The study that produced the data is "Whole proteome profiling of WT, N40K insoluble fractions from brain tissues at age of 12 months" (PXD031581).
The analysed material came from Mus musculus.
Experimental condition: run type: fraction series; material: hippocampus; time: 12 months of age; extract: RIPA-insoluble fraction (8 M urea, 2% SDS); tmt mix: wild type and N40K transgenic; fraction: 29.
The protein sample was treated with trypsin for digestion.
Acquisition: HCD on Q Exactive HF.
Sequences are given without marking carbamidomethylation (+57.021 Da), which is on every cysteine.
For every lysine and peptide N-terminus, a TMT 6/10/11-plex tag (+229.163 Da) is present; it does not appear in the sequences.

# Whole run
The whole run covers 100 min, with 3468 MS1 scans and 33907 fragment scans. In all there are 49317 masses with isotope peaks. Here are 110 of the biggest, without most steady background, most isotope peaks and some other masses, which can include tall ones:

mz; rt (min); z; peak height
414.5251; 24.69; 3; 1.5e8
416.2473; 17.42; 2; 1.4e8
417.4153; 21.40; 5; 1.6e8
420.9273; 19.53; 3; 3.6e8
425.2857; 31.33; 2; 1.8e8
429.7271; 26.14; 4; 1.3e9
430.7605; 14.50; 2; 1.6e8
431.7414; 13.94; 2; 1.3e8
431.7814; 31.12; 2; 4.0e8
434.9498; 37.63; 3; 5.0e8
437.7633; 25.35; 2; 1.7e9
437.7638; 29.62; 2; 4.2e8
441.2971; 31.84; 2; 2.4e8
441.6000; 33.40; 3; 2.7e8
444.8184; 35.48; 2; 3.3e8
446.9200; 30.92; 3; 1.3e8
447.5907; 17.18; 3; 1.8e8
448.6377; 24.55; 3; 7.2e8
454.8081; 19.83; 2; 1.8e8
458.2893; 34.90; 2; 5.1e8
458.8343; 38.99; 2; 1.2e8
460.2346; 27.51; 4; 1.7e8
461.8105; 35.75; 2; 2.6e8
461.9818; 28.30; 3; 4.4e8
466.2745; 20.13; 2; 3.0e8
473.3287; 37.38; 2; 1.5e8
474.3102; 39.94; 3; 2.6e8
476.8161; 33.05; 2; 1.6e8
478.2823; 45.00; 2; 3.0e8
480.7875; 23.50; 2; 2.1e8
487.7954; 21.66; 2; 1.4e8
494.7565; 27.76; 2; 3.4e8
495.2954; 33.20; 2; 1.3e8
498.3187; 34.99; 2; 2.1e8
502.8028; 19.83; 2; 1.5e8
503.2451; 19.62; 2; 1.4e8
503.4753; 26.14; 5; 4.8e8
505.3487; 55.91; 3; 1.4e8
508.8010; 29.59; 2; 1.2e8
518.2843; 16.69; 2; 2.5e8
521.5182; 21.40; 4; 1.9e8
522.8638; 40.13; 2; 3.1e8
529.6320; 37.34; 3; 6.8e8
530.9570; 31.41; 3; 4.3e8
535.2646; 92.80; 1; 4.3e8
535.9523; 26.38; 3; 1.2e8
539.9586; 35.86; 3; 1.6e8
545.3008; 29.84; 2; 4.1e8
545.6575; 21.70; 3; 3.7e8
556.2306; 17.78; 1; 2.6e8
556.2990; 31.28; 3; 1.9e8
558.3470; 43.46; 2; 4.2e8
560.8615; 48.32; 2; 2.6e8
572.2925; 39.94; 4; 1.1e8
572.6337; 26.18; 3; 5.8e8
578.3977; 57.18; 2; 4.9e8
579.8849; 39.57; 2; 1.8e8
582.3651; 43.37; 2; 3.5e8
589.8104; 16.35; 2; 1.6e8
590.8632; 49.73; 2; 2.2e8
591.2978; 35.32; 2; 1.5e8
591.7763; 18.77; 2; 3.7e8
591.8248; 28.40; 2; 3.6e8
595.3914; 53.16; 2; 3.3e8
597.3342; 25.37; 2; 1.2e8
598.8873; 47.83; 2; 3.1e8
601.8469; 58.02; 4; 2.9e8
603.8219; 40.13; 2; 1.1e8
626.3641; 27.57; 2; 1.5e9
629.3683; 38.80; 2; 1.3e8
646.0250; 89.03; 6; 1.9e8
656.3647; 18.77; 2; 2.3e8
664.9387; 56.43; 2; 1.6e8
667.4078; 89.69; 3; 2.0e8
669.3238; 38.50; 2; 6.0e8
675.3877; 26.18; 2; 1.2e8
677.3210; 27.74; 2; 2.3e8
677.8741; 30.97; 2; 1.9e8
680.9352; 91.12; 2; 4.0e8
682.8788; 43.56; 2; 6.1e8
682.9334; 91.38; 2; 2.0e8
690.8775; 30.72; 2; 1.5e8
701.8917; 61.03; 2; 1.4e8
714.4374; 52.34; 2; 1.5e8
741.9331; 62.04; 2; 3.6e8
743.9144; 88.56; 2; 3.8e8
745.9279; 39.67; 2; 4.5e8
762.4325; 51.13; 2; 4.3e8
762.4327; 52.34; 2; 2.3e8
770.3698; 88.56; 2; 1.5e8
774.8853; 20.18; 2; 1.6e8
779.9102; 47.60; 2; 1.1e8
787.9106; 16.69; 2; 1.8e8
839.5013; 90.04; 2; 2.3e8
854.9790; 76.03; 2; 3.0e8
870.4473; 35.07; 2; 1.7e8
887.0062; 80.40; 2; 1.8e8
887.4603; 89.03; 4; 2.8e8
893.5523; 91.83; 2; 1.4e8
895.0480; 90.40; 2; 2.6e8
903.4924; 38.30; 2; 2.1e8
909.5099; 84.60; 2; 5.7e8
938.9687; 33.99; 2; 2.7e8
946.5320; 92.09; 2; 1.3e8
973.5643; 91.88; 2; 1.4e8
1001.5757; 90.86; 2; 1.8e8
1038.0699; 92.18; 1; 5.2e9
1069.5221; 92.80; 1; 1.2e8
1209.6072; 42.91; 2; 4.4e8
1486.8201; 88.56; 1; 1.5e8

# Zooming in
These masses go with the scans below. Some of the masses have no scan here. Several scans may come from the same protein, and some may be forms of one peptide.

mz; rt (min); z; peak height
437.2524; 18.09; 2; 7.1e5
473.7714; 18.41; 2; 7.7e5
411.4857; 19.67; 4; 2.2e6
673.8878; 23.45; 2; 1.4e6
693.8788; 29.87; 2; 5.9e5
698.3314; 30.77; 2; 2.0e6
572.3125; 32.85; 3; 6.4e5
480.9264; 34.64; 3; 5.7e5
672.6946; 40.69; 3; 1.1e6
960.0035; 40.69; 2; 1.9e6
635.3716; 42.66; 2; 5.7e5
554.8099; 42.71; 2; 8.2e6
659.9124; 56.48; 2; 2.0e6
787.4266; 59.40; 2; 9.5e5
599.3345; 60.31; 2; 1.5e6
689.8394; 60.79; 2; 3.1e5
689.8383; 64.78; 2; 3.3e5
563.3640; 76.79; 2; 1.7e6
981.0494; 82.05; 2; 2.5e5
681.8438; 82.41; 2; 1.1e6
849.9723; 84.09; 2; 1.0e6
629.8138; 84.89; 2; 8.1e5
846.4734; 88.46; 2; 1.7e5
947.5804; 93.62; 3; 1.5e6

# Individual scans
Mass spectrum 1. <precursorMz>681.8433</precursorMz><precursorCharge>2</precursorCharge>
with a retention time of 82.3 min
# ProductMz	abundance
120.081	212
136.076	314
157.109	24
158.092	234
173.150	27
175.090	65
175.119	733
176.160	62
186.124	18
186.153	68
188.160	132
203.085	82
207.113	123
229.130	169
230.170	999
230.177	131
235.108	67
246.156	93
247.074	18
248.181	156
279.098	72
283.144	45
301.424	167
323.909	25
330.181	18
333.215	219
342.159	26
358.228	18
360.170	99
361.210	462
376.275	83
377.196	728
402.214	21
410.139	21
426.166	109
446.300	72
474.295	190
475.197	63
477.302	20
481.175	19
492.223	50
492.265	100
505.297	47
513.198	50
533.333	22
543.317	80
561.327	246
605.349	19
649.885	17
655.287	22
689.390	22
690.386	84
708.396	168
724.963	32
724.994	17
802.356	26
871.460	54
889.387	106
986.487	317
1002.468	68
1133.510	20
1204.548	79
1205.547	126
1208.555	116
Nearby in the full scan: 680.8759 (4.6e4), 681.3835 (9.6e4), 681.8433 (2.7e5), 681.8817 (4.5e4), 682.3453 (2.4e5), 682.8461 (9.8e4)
Ions assigned: 175.12: y1; 246.16: y2; 377.20: y3; 492.22: y4; 655.29: y5; 802.36: y6; 889.39: y7; 1002.47: y8; 361.21: b1; 474.30: b2; 561.33: b3; 708.40: b4; 871.46: b5; 986.49: b6; 157.11: y1-H2O; 158.09: y1-NH3; 229.13: y2-NH3; 360.17: y3-NH3; 475.20: y4-NH3; 543.32: b3-H2O; 690.39: b4-H2O; 333.22: a1; 446.30: a2; 533.33: a3; 175.09: int(MA-CO); 203.09: int(MA); 207.11: int(SF-CO); 235.11: int(SF); 247.07: int(DM); 279.10: int(YD); 410.14: int(YDM); 426.17: int(FYD); 481.18: int(YDMA); 513.20: int(SFYD); 120.08: immonium F; 136.08: immonium Y; 230.17: whole tag
Plausible peptides:
* MISFYDMAR (prob. 0.99)
Protein: V-type proton ATPase catalytic subunit A (Atp6v1a, P50516)

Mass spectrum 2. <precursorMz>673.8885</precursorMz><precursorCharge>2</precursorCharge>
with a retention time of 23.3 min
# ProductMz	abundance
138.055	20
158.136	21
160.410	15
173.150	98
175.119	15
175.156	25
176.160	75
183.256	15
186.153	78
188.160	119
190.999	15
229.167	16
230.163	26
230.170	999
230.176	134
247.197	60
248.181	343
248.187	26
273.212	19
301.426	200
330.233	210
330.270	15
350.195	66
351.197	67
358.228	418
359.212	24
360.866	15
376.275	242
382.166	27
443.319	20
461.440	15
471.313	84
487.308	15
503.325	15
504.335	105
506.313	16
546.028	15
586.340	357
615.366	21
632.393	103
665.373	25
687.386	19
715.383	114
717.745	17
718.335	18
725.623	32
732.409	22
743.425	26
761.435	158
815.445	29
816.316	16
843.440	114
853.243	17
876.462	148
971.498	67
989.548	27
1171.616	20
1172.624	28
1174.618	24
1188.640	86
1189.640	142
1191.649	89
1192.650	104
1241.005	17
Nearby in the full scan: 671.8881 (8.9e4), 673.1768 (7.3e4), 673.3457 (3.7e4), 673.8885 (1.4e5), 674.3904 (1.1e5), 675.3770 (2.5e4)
Ions assigned: 376.28: y1; 504.34: y2; 632.39: y3; 761.44: y4; 876.46: y5; 989.55: y6; 358.23: b1; 471.31: b2; 586.34: b3; 715.38: b4; 843.44: b5; 971.50: b6; 487.31: y2-NH3; 615.37: y3-NH3; 743.43: y4-H2O; 330.23: a1; 443.32: a2; 687.39: a4; 815.45: a5; 665.37: precursor-NH3++; 230.17: whole tag
Plausible peptides:
* QIDEQQK (prob. 0.99)
Protein: Serine/threonine-protein kinase tousled-like 2 (Tlk2, O55047)

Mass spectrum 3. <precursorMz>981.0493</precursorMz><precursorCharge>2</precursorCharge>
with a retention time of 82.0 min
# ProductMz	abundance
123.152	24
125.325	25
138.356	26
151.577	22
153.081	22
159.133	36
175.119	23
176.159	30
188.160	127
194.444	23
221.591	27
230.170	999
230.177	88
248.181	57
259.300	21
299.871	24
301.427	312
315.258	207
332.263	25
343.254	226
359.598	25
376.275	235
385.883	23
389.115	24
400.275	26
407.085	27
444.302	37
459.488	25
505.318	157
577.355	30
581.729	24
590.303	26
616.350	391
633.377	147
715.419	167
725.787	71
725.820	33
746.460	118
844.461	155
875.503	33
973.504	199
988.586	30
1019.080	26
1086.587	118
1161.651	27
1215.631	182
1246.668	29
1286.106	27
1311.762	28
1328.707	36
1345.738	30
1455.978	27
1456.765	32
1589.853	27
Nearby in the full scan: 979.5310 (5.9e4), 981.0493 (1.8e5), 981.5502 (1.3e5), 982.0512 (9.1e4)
Ions assigned: 376.28: y1; 505.32: y2; 633.38: y3; 746.46: y4; 875.50: y5; 988.59: y6; 1246.67: y8; 1345.74: y9; 343.25: b1; 444.30: b2; 616.35: b4; 715.42: b5; 844.46: b6; 973.50: b7; 1086.59: b8; 1215.63: b9; 1328.71: b10; 1456.77: b11; 315.26: a1; 230.17: whole tag
Plausible peptides:
* LTGDVEELEIQEK (prob. 0.99)
Protein: Cleavage and polyadenylation specificity factor subunit 3 (Cpsf3, Q9QXK7)

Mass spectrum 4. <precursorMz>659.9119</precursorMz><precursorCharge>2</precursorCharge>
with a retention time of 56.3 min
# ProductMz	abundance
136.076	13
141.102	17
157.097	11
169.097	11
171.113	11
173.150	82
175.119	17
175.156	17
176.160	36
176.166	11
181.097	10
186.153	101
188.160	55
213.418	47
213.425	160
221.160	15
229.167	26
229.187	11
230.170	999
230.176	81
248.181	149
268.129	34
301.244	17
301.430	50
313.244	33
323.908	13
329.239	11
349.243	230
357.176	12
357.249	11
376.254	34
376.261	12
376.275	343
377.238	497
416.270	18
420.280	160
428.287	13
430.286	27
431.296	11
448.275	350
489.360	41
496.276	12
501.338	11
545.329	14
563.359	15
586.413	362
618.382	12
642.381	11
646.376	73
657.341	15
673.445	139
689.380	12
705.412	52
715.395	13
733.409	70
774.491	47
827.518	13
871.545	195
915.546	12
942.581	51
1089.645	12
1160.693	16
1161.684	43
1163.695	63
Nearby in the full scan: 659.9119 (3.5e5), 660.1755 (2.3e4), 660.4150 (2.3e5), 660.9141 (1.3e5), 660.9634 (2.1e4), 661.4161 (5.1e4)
Ions assigned: 376.28: y1; 489.36: y2; 586.41: y3; 673.45: y4; 774.49: y5; 871.55: y6; 942.58: y7; 377.24: b1; 448.28: b2; 545.33: b3; 646.38: b4; 733.41: b5; 715.40: b5-H2O; 349.24: a1; 420.28: a2; 618.38: a4; 705.41: a5; 141.10: int(AP-CO); 169.10: int(AP); 357.18: int(APTS); 496.28: int(PTSPL); 230.17: whole tag
Plausible peptides:
* FAPTSPLK (prob. 0.99)
Protein: Centrosomal protein of 128 kDa (Cep128, Q8BI22)

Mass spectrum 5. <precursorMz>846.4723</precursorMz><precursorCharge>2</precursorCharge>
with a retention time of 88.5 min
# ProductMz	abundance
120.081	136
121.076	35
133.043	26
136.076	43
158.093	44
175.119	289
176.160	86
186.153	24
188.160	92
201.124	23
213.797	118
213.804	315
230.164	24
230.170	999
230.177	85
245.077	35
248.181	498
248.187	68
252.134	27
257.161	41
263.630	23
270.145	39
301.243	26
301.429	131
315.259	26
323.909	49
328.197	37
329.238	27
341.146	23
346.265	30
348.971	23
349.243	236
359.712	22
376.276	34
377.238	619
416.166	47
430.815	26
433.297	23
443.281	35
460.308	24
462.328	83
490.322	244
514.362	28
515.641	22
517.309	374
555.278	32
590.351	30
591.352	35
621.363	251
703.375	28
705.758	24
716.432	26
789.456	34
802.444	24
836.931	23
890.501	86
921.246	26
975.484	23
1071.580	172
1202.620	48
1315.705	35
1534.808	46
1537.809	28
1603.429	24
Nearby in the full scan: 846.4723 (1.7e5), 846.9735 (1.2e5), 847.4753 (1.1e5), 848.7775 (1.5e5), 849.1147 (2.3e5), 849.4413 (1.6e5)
Ions assigned: 175.12: y1; 517.31: y5; 703.38: y7; 802.44: y8; 1071.58: y11; 1202.62: y12; 1315.71: y13; 377.24: b1; 490.32: b2; 621.36: b3; 789.46: b5; 890.50: b6; 158.09: y1-NH3; 257.16: y2-NH3; 328.20: y3-NH3; 349.24: a1; 462.33: a2; 201.12: int(TV); 252.13: int(PAT-H2O); 270.15: int(PAT); 555.28: int(PATVAD); 120.08: immonium F; 230.17: whole tag
Plausible peptides:
* FIMPATVADATAVR (prob. 0.99)
Protein: E3 ubiquitin-protein ligase UBR4 (Ubr4, A2AN08)

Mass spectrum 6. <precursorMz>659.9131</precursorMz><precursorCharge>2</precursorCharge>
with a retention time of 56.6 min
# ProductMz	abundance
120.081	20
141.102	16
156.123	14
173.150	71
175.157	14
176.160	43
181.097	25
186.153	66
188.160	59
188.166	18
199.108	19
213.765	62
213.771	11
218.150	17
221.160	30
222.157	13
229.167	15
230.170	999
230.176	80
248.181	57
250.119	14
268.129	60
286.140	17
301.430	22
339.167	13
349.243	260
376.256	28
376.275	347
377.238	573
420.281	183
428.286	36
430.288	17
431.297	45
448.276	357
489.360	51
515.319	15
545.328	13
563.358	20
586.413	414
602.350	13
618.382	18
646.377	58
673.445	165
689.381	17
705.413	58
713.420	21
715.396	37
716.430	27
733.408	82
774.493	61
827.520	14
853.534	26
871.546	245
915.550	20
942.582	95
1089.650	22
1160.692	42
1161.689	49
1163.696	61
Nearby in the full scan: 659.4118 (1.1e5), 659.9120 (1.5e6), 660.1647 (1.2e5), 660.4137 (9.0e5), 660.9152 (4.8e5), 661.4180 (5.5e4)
The same precursor as scan 4 and at about the same time. The peaks in common include that scan's b5, y1, y2, y3, y4, y5, y6 and y7.
Ions assigned: 376.28: y1; 489.36: y2; 586.41: y3; 673.45: y4; 774.49: y5; 871.55: y6; 942.58: y7; 377.24: b1; 448.28: b2; 545.33: b3; 646.38: b4; 733.41: b5; 853.53: y6-H2O; 715.40: b5-H2O; 349.24: a1; 420.28: a2; 618.38: a4; 705.41: a5; 181.10: int(PT-H2O); 199.11: int(PT); 268.13: int(PTS-H2O); 286.14: int(PTS); 120.08: immonium F; 230.17: whole tag
Plausible peptides:
* FAPTSPLK (prob. 0.99)
Protein: Centrosomal protein of 128 kDa (Cep128, Q8BI22)

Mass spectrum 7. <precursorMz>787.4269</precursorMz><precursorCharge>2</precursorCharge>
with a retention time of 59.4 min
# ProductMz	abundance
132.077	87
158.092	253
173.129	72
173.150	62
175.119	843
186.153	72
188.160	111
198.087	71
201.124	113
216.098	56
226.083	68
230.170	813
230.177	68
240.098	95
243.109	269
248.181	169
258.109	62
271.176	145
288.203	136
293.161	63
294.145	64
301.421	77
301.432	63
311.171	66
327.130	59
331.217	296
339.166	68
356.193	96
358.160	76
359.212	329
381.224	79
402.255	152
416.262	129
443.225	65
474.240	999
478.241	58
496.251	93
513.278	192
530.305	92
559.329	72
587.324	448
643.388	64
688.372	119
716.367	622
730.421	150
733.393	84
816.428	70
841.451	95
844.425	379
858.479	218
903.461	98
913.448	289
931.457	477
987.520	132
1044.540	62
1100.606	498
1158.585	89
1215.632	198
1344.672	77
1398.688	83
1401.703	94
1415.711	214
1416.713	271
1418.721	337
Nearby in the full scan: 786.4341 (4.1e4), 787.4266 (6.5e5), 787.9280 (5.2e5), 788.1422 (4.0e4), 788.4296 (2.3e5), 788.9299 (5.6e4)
Ions assigned: 175.12: y1; 288.20: y2; 416.26: y3; 530.31: y4; 643.39: y5; 730.42: y6; 858.48: y7; 987.52: y8; 1100.61: y9; 1215.63: y10; 359.21: b1; 474.24: b2; 587.32: b3; 716.37: b4; 844.43: b5; 931.46: b6; 1044.54: b7; 1158.59: b8; 158.09: y1-NH3; 271.18: y2-NH3; 513.28: y4-NH3; 841.45: y7-NH3; 913.45: b6-H2O; 331.22: a1; 559.33: a3; 688.37: a4; 816.43: a5; 903.46: a6; 173.13: int(SI-CO); 198.09: int(QS-H2O); 201.12: int(SI); 216.10: int(QS); 240.10: int(EQ-H2O); 243.11: int(NQ); 258.11: int(EQ); 356.19: int(INQ); 358.16: int(DLE); 443.23: int(QSIN); 230.17: whole tag
Plausible peptides:
* EDLEQSINQLR (prob. 0.99)
Protein: Centrosomal protein of 128 kDa (Cep128, Q8BI22)

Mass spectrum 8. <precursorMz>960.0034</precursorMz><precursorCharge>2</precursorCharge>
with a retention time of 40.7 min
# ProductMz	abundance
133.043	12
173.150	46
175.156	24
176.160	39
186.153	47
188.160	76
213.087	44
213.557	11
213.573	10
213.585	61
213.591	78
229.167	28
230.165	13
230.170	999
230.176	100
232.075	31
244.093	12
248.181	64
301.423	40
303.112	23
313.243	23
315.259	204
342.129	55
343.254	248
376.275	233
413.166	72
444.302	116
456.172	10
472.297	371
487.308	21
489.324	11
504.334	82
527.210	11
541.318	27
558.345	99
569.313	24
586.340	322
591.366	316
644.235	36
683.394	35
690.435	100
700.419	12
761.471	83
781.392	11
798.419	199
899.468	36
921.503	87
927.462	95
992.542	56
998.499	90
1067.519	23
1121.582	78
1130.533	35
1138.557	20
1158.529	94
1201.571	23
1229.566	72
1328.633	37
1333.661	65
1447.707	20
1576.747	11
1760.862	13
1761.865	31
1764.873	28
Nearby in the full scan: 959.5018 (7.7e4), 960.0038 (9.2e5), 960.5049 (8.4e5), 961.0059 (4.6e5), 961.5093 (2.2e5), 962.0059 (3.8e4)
Ions assigned: 376.28: y1; 504.33: y2; 591.37: y3; 690.44: y4; 761.47: y5; 921.50: y6; 992.54: y7; 1121.58: y8; 1333.66: y10; 1447.71: y11; 1576.75: y12; 343.25: b1; 472.30: b2; 586.34: b3; 683.39: b4; 798.42: b5; 927.46: b6; 998.50: b7; 1158.53: b8; 1229.57: b9; 1328.63: b10; 487.31: y2-NH3; 569.31: b3-NH3; 781.39: b5-NH3; 315.26: a1; 444.30: a2; 558.35: a3; 899.47: a6; 1130.53: a8; 1201.57: a9; 213.09: int(PD); 232.08: int(AC); 244.09: int(EN); 303.11: int(ACA); 342.13: int(PDE); 413.17: int(PDEA); 456.17: int(ENPD); 644.24: int(PDEACA); 133.04: immonium C(cam); 230.17: whole tag
Plausible peptides:
* LENPDEACAVSQK (prob. 0.99)
Protein: E3 ubiquitin-protein ligase UBR4 (Ubr4, A2AN08)

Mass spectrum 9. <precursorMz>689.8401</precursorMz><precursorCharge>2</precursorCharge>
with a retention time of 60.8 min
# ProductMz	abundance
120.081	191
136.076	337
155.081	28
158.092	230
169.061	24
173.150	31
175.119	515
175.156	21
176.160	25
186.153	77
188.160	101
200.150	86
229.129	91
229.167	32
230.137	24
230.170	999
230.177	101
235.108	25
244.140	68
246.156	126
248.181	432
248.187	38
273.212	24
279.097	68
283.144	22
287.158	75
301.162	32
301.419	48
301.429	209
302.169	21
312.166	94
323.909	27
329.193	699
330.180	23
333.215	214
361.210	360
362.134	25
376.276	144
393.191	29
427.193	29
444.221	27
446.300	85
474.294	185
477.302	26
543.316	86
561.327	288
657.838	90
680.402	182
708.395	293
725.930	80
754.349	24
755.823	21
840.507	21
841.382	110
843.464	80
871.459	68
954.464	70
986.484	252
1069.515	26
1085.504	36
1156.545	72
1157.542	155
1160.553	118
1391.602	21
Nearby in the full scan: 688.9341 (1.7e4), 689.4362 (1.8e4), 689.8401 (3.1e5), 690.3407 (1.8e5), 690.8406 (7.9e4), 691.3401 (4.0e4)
Relative to scan 1, the neutral mass is about 15.99 Da heavier. The peaks in common include scan 1's b1, b2, b3, b4, b5, b6, y1 and y2. Moved by the same mass: that scan's y3 to 393.19.
Ions assigned: 175.12: y1; 246.16: y2; 393.19: y3; 361.21: b1; 474.29: b2; 561.33: b3; 708.40: b4; 871.46: b5; 986.48: b6; 158.09: y1-NH3; 229.13: y2-NH3; 329.19: y3-CH4SO; 444.22: y4-CH4SO; 754.35: y6-CH4SO; 841.38: y7-CH4SO; 954.46: y8-CH4SO; 543.32: b3-H2O; 1069.52: b7-CH4SO; 333.22: a1; 446.30: a2; 680.40: a4; 843.46: a5; 657.84: precursor-CH4SO++; 235.11: int(SF); 279.10: int(YD); 120.08: immonium F; 136.08: immonium Y; 230.17: whole tag
Plausible peptides:
* MISFYDM[+15.9949]AR (prob. 0.99)
Protein: V-type proton ATPase catalytic subunit A (Atp6v1a, P50516)

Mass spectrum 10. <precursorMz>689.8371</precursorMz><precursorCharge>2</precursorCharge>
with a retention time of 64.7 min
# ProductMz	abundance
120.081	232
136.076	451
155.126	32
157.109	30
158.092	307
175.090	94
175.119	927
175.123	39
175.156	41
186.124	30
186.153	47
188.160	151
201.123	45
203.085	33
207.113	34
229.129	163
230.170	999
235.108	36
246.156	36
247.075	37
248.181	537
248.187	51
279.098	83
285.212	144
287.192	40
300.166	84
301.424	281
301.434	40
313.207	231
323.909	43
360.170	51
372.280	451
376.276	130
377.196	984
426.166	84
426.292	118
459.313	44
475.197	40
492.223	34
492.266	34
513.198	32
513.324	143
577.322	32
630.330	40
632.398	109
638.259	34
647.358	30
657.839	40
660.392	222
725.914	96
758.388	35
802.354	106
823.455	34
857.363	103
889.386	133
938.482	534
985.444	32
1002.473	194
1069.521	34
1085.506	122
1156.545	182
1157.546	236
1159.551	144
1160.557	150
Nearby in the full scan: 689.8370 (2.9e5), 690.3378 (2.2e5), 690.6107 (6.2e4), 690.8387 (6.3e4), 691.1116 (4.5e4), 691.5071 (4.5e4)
Compared with scan 1, this peptide measures about 15.99 Da heavier. Recurring here: that scan's y1, y2, y3, y4, y6 and y7. Moved by the same mass: that scan's b3 to 577.32, b6 to 1002.47.
Ions assigned: 175.12: y1; 246.16: y2; 377.20: y3; 492.22: y4; 802.35: y6; 889.39: y7; 577.32: b3; 1002.47: b6; 157.11: y1-H2O; 158.09: y1-NH3; 229.13: y2-NH3; 360.17: y3-NH3; 475.20: y4-NH3; 638.26: y5-NH3; 985.44: y8-NH3; 426.29: b2-CH4SO; 513.32: b3-CH4SO; 660.39: b4-CH4SO; 823.46: b5-CH4SO; 938.48: b6-CH4SO; 1069.52: b7-CH4SO; 657.84: precursor-CH4SO++; 426.17: int(FYD); 513.20: int(SFYD); 120.08: immonium F; 136.08: immonium Y; 230.17: whole tag
Plausible peptides:
* M[+15.9949]ISFYDMAR (prob. 0.99)
Protein: V-type proton ATPase catalytic subunit A (Atp6v1a, P50516)

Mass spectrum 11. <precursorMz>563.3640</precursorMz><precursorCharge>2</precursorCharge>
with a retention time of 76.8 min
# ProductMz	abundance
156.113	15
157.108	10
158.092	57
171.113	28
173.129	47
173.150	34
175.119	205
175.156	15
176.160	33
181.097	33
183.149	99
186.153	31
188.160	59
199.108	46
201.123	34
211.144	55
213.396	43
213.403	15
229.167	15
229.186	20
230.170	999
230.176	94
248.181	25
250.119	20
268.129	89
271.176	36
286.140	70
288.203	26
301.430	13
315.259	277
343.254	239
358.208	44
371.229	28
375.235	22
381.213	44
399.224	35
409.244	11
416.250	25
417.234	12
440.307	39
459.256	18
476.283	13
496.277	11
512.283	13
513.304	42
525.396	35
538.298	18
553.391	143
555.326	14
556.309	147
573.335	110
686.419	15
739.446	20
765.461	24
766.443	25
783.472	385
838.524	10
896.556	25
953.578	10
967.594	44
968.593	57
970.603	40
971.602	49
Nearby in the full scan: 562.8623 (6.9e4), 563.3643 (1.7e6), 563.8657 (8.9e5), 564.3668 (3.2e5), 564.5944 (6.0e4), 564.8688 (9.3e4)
Ions assigned: 175.12: y1; 288.20: y2; 375.24: y3; 476.28: y4; 573.34: y5; 686.42: y6; 783.47: y7; 343.25: b1; 440.31: b2; 553.39: b3; 838.52: b6; 157.11: y1-H2O; 158.09: y1-NH3; 271.18: y2-NH3; 358.21: y3-NH3; 459.26: y4-NH3; 555.33: y5-H2O; 556.31: y5-NH3; 765.46: y7-H2O; 766.44: y7-NH3; 315.26: a1; 525.40: a3; 171.11: int(PT-CO); 173.13: int(SL-CO); 181.10: int(PT-H2O); 183.15: int(PI-CO); 199.11: int(PT); 201.12: int(SL); 211.14: int(PI); 268.13: int(PTS-H2O); 286.14: int(PTS); 399.22: int(IPTS); 409.24: int(PIPT); 496.28: int(PIPTS); 230.17: whole tag
Plausible peptides:
* IPIPTSLR (prob. 0.99)
Protein: Large ribosomal subunit protein uL14m (Mrpl14, Q9D1I6)

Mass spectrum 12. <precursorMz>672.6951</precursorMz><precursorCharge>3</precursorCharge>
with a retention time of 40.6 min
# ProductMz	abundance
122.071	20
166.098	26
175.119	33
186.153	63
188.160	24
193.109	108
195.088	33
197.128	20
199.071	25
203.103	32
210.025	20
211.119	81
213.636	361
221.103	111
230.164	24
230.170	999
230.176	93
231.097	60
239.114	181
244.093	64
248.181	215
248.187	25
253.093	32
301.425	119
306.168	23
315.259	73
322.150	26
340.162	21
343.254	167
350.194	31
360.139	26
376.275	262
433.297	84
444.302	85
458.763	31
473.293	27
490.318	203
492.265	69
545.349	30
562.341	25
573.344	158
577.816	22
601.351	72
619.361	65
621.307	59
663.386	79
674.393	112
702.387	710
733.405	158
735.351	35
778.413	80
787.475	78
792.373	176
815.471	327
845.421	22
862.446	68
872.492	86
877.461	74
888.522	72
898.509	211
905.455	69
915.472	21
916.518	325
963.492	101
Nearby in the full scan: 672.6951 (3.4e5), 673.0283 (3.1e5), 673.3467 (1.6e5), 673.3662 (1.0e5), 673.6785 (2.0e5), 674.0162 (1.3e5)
Ions assigned: 376.28: y1; 490.32: y2; 619.36: y3; 733.41: y4; 862.45: y5; 963.49: y6; 343.25: b1; 444.30: b2; 573.34: b3; 702.39: b4; 815.47: b5; 916.52: b6; 577.82: b8++; 473.29: y2-NH3; 601.35: y3-H2O; 845.42: y5-NH3; 898.51: b6-H2O; 315.26: a1; 545.35: a3; 674.39: a4; 787.48: a5; 888.52: a6; 203.10: int(TE-CO); 211.12: int(TH-CO); 221.10: int(TH-H2O); 231.10: int(TE); 239.11: int(TH); 244.09: int(EN); 322.15: int(THT-H2O); 340.16: int(THT); 360.14: int(TEE); 230.17: whole tag
Plausible peptides:
* LTEELTHTENENK (prob. 0.99)
Protein: Centrosomal protein of 128 kDa (Cep128, Q8BI22)

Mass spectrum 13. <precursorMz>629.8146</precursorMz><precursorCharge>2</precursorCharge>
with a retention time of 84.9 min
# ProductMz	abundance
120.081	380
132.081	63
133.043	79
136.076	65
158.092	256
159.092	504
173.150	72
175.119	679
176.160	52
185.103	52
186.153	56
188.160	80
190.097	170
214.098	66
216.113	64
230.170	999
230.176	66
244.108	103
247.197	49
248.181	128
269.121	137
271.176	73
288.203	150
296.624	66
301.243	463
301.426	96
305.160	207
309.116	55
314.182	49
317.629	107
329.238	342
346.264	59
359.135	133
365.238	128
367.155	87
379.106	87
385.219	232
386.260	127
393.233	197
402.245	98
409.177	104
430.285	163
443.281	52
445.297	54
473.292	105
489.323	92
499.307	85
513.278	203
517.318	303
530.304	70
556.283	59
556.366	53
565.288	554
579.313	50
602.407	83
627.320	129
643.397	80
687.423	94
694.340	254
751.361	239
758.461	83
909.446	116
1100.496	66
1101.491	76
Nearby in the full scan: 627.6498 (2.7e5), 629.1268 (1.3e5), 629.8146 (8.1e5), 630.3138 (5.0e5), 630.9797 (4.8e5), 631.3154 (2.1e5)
Ions assigned: 175.12: y1; 565.29: y4; 393.23: b1; 579.31: b2; 694.34: b3; 751.36: b4; 158.09: y1-NH3; 305.16: y2-NH3; 365.24: a1; 359.14: int(WDG); 120.08: immonium F; 136.08: immonium Y; 159.09: immonium W; 230.17: whole tag
Plausible peptides:
* YWDGWFR (prob. 0.95)
Protein: Protein phosphatase methylesterase 1 (Ppme1, Q8BVQ5)

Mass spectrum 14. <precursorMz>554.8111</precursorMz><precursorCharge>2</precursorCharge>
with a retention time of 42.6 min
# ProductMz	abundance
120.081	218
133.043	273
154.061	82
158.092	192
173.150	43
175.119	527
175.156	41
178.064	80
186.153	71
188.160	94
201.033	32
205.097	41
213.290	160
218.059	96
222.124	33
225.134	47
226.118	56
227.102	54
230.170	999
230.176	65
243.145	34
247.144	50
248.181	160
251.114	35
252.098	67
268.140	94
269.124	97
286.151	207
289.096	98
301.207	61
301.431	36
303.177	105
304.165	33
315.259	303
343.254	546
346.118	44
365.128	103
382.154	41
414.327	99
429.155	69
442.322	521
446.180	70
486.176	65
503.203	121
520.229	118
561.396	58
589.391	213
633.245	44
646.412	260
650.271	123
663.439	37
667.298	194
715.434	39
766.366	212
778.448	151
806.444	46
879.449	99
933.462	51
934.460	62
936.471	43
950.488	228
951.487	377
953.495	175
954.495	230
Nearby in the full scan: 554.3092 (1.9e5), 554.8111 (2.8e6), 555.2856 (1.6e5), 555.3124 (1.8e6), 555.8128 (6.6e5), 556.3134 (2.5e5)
Ions assigned: 175.12: y1; 303.18: y2; 520.23: y4; 667.30: y5; 766.37: y6; 343.25: b1; 442.32: b2; 589.39: b3; 646.41: b4; 806.44: b5; 158.09: y1-NH3; 286.15: y2-NH3; 446.18: y3-NH3; 503.20: y4-NH3; 650.27: y5-NH3; 315.26: a1; 414.33: a2; 561.40: a3; 778.45: a5; 205.10: int(FG); 218.06: int(GC); 247.14: int(VF); 289.10: int(CQ); 304.17: int(VFG); 346.12: int(GCQ); 365.13: int(FGC); 120.08: immonium F; 133.04: immonium C(cam); 230.17: whole tag
Plausible peptides:
* LVFGCQR (prob. 0.99)
Protein: Prickle-like protein 1 (Prickle1, Q3U5C7)

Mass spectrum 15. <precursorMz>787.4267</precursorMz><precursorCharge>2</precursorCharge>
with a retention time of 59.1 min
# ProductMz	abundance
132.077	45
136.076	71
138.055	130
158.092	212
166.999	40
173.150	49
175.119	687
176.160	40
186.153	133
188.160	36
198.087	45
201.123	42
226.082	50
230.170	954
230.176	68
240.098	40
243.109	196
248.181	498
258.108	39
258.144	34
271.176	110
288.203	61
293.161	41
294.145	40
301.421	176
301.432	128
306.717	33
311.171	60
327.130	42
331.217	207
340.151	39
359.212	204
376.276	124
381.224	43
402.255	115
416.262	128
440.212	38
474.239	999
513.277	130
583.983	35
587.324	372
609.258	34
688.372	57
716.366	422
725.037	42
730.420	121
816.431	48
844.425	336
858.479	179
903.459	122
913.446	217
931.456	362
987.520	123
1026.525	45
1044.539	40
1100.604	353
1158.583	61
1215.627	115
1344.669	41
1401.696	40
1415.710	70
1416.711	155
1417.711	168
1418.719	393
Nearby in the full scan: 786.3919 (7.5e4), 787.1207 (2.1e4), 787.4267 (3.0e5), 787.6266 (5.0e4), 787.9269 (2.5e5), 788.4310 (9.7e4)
The same precursor as scan 7 and at about the same time. The peaks in common include that scan's y1, y2, y3, y6, y7, y8, y9 and y10.
Ions assigned: 175.12: y1; 288.20: y2; 416.26: y3; 730.42: y6; 858.48: y7; 987.52: y8; 1100.60: y9; 1215.63: y10; 359.21: b1; 474.24: b2; 587.32: b3; 716.37: b4; 844.43: b5; 931.46: b6; 1044.54: b7; 1158.58: b8; 158.09: y1-NH3; 271.18: y2-NH3; 513.28: y4-NH3; 913.45: b6-H2O; 1026.53: b7-H2O; 331.22: a1; 688.37: a4; 816.43: a5; 903.46: a6; 201.12: int(SI); 240.10: int(EQ-H2O); 243.11: int(NQ); 258.11: int(EQ); 230.17: whole tag
Plausible peptides:
* EDLEQSINQLR (prob. 0.99)
Protein: Centrosomal protein of 128 kDa (Cep128, Q8BI22)

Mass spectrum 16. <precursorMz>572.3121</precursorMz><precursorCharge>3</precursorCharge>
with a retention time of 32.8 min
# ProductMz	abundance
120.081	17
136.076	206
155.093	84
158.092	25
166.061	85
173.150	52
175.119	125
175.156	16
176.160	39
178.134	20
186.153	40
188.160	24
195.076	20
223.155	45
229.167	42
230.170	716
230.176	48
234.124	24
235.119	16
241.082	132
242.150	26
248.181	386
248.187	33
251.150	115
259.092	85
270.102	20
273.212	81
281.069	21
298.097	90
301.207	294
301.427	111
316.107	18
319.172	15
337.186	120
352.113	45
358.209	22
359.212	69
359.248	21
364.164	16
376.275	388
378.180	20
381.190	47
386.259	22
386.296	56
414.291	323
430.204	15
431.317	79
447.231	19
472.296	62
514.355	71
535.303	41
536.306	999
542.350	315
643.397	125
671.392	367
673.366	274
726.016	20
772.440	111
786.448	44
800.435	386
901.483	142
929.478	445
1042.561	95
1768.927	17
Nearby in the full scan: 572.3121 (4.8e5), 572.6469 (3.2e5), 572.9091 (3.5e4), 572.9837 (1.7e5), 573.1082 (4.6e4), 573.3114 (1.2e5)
Ions assigned: 376.28: y1; 536.31: y2; 673.37: y3; 337.19: y3++; 786.45: y4; 301.21: b1; 414.29: b2; 542.35: b3; 671.39: b4; 800.44: b5; 929.48: b6; 1042.56: b7; 359.25: y1-NH3; 273.21: a1; 386.30: a2; 514.36: a3; 643.40: a4; 772.44: a5; 901.48: a6; 223.16: int(LH-CO); 241.08: int(EE-H2O); 242.15: int(LQ); 251.15: int(LH); 259.09: int(EE); 270.10: int(HC-CO); 298.10: int(HC); 230.17: whole tag
Plausible peptides:
* ALQEEELHCK (prob. 0.99)
Protein: Centrosomal protein of 128 kDa (Cep128, Q8BI22)

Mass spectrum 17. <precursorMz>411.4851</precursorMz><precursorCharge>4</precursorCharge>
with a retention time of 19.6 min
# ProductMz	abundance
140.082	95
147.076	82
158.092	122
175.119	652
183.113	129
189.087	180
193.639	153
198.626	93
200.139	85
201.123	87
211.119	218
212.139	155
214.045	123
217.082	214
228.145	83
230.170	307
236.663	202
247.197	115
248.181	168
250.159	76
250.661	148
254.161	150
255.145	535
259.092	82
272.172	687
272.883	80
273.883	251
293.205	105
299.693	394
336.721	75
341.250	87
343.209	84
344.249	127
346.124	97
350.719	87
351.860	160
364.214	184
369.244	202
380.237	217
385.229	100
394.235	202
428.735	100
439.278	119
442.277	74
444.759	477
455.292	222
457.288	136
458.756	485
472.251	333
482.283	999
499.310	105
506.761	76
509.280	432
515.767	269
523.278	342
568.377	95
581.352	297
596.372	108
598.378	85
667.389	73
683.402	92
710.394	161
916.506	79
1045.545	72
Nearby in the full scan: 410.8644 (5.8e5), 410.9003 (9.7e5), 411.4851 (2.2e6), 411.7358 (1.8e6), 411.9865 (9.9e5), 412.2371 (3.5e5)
Ions assigned: 175.12: y1; 272.17: y2; 499.31: y4; 250.16: y4++; 598.38: y5; 299.69: y5++; 364.21: y6++; 428.74: y7++; 472.25: y8++; 515.77: y9++; 193.64: b1++; 250.66: b2++; 350.72: b4++; 394.24: b5++; 916.51: b6; 458.76: b6++; 1045.55: b7; 523.28: b7++; 158.09: y1-NH3; 254.16: y2-H2O; 255.15: y2-NH3; 482.28: y4-NH3; 581.35: y5-NH3; 710.39: y6-NH3; 506.76: y9-H2O++; 596.37: b3-NH3; 683.40: b4-NH3; 385.23: b5-H2O++; 183.11: int(LS-H2O); 189.09: int(SE-CO); 201.12: int(LS); 217.08: int(SE); 228.15: int(AR); 259.09: int(EE); 346.12: int(SEE); 230.17: whole tag
Plausible peptides:
* RNLSSEEVARPR (prob. 0.99)
Protein: SH3-containing GRB2-like protein 3-interacting protein 1 (Sgip1, Q8VD37)

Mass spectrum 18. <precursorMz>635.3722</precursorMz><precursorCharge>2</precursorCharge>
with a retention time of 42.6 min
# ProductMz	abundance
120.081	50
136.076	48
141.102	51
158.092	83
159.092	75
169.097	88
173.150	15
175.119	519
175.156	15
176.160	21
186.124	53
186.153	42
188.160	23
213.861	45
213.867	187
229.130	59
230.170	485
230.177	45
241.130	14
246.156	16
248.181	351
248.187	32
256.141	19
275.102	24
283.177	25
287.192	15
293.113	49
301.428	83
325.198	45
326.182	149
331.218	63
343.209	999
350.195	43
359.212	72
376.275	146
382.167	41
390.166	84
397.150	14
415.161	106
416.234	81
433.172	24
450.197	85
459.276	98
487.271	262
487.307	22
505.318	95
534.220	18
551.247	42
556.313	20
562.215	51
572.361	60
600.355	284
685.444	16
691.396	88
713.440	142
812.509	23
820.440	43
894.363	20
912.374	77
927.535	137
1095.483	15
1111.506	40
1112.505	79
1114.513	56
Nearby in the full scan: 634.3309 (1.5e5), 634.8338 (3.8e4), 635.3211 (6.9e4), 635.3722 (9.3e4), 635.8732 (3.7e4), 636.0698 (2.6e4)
Ions assigned: 175.12: y1; 246.16: y2; 343.21: y3; 359.21: b1; 416.23: b2; 487.27: b3; 600.36: b4; 713.44: b5; 812.51: b6; 927.54: b7; 158.09: y1-NH3; 229.13: y2-NH3; 325.20: y3-H2O; 326.18: y3-NH3; 331.22: a1; 459.28: a3; 572.36: a4; 685.44: a5; 141.10: int(PA-CO); 169.10: int(PA); 230.17: whole tag
Plausible peptides:
* EGAIIVDPAR (prob. 0.99)
Protein: Protein unc-45 homolog A (Unc45a, Q99KD5)

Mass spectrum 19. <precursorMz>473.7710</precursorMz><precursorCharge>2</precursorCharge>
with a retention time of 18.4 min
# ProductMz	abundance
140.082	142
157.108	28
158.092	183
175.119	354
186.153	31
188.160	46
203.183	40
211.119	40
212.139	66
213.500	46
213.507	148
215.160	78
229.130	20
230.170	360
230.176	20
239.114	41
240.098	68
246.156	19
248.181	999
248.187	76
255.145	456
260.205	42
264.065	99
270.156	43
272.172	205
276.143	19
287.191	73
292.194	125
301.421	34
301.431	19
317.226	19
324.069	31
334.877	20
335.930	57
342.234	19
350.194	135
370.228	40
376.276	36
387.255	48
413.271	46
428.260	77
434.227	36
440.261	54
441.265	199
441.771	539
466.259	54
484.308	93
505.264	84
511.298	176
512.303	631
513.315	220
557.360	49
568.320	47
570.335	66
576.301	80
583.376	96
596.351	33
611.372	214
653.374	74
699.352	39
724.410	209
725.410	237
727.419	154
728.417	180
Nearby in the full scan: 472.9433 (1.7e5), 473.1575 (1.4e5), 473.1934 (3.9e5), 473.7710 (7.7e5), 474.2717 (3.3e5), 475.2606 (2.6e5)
Ions assigned: 175.12: y1; 272.17: y2; 513.32: y5; 287.19: b1; 434.23: b2; 505.26: b3; 576.30: b4; 157.11: y1-H2O; 158.09: y1-NH3; 255.15: y2-NH3; 596.35: y6-CH4SO; 370.23: b2-CH4SO; 441.27: b3-CH4SO; 512.30: b4-CH4SO; 611.37: b5-CH4SO; 441.77: precursor-CH4SO++; 230.17: whole tag
Plausible peptides:
* GM[+15.9949]AAVPR (prob. 0.99)
Protein: Glutamate decarboxylase 2 (Gad2, P48320)

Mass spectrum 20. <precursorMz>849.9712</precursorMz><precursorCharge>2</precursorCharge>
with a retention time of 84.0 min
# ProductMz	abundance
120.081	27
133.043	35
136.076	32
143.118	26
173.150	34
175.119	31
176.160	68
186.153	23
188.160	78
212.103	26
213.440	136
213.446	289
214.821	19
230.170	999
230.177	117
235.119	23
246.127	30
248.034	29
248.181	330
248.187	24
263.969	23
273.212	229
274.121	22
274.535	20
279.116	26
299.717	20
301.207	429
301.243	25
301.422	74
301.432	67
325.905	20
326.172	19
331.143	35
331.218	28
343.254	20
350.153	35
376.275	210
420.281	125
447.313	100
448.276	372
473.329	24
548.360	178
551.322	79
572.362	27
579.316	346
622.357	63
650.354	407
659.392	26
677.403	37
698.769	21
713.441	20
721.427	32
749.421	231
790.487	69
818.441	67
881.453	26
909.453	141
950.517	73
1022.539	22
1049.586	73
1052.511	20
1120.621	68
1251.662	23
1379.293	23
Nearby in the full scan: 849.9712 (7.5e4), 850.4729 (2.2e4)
Ions assigned: 376.28: y1; 447.31: y2; 548.36: y3; 677.40: y4; 790.49: y5; 950.52: y6; 1049.59: y7; 1120.62: y8; 1251.66: y9; 301.21: b1; 448.28: b2; 579.32: b3; 650.35: b4; 749.42: b5; 909.45: b6; 1022.54: b7; 659.39: y4-H2O; 273.21: a1; 420.28: a2; 551.32: a3; 622.36: a4; 721.43: a5; 881.45: a6; 246.13: int(CI-CO); 274.12: int(CI); 279.12: int(FM); 331.14: int(AVC); 350.15: int(FMA); 120.08: immonium F; 133.04: immonium C(cam); 230.17: whole tag
Plausible peptides:
* AFMAVCIETAK (prob. 0.99)
Protein: E3 ubiquitin-protein ligase UBR4 (Ubr4, A2AN08)

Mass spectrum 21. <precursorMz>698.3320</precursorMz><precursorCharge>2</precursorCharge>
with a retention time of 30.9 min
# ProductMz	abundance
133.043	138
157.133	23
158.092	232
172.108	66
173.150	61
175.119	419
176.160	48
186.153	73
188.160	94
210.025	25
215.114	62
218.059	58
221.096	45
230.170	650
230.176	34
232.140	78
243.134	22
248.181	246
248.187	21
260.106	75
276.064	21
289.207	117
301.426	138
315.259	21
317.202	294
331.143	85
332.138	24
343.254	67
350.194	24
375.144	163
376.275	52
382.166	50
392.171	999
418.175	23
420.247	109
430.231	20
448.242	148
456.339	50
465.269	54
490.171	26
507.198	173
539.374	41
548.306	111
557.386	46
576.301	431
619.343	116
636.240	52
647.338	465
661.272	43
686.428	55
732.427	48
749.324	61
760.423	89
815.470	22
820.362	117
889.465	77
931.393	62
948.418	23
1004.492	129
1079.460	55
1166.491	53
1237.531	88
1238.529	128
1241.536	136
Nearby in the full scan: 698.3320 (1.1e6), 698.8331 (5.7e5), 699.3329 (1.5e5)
Ions assigned: 175.12: y1; 232.14: y2; 392.17: y3; 507.20: y4; 636.24: y5; 749.32: y6; 820.36: y7; 948.42: y8; 1079.46: y9; 317.20: b1; 448.24: b2; 576.30: b3; 647.34: b4; 760.42: b5; 889.47: b6; 1004.49: b7; 158.09: y1-NH3; 215.11: y2-NH3; 375.14: y3-NH3; 490.17: y4-NH3; 931.39: y8-NH3; 430.23: b2-H2O; 289.21: a1; 420.25: a2; 548.31: a3; 619.34: a4; 732.43: a5; 218.06: int(CG); 243.13: int(IE); 260.11: int(MQ); 276.06: int(DC); 331.14: int(MQA); 133.04: immonium C(cam); 230.17: whole tag
Plausible peptides:
* SMQAIEDCGR (prob. 0.99)
Protein: Long-chain-fatty-acid--CoA ligase (Acsl6, Q8R1X1)

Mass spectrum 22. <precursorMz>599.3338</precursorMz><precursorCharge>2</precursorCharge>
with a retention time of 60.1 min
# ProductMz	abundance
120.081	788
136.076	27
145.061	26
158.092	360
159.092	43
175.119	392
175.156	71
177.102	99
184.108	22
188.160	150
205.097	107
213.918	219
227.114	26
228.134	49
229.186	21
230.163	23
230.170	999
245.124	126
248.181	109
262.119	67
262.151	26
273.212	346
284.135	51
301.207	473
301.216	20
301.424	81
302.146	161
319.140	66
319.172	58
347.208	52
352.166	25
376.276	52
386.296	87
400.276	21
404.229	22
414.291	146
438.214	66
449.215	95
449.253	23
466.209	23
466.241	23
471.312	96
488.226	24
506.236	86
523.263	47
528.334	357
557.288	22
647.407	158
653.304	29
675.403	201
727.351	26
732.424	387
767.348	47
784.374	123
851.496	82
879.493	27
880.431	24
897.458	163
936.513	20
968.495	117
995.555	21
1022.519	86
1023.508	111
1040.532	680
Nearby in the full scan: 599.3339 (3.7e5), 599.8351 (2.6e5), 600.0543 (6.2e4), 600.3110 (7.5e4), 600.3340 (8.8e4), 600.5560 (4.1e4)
Ions assigned: 175.12: y1; 262.15: y2; 319.17: y3; 466.24: y4; 523.26: y5; 727.35: y7; 784.37: y8; 897.46: y9; 301.21: b1; 414.29: b2; 471.31: b3; 528.33: b4; 675.40: b5; 732.42: b6; 879.49: b7; 936.51: b8; 158.09: y1-NH3; 245.12: y2-NH3; 302.15: y3-NH3; 449.22: y4-NH3; 506.24: y5-NH3; 653.30: y6-NH3; 767.35: y8-NH3; 880.43: y9-NH3; 273.21: a1; 386.30: a2; 647.41: a5; 851.50: a7; 145.06: int(GS); 177.10: int(GF-CO); 205.10: int(GF); 228.13: int(LGG); 262.12: int(GGF); 319.14: int(GGFG); 352.17: int(FGF); 120.08: immonium F; 230.17: whole tag
Plausible peptides:
* ALGGFGFGSR (prob. 0.99)

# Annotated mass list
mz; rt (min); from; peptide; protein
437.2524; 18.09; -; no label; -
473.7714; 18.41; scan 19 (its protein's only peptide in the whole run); GM[+15.9949]AAVPR; Gad2 (rests on one peptide)
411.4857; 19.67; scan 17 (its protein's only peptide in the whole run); RNLSSEEVARPR; Sgip1 (rests on one peptide)
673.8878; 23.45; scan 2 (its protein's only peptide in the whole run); QIDEQQK; Tlk2 (rests on one peptide)
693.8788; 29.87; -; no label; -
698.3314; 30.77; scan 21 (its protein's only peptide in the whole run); SMQAIEDCGR; Acsl6 (rests on one peptide)
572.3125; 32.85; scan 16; ALQEEELHCK; Cep128
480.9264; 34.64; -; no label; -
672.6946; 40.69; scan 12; LTEELTHTENENK; Cep128
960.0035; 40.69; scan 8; LENPDEACAVSQK; Ubr4
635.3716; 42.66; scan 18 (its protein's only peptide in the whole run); EGAIIVDPAR; Unc45a (rests on one peptide)
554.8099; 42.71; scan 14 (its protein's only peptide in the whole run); LVFGCQR; Prickle1 (rests on one peptide)
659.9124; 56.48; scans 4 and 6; FAPTSPLK; Cep128
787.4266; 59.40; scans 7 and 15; EDLEQSINQLR; Cep128
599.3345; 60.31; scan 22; ALGGFGFGSR; -
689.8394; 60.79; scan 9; MISFYDM[+15.9949]AR; Atp6v1a
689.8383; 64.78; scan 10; M[+15.9949]ISFYDMAR; Atp6v1a
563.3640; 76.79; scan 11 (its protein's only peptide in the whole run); IPIPTSLR; Mrpl14 (rests on one peptide)
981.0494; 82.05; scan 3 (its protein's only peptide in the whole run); LTGDVEELEIQEK; Cpsf3 (rests on one peptide)
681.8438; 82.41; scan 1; MISFYDMAR; Atp6v1a
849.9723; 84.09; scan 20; AFMAVCIETAK; Ubr4
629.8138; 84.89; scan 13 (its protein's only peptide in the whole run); YWDGWFR; Ppme1 (rests on one peptide)
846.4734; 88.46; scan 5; FIMPATVADATAVR; Ubr4
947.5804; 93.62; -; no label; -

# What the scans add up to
- Scans 4, 6, 7, 12, 15 and 16: 4 peptides of Centrosomal protein of 128 kDa (Cep128, Q8BI22). These scans cover residues 81-91, 125-132, 553-562 and 763-775 of its 1102 residues.
- Scans 5, 8 and 20: 3 peptides of E3 ubiquitin-protein ligase UBR4 (Ubr4, A2AN08). These scans cover residues 115-127, 283-296 and 4305-4315 of its 5180 residues.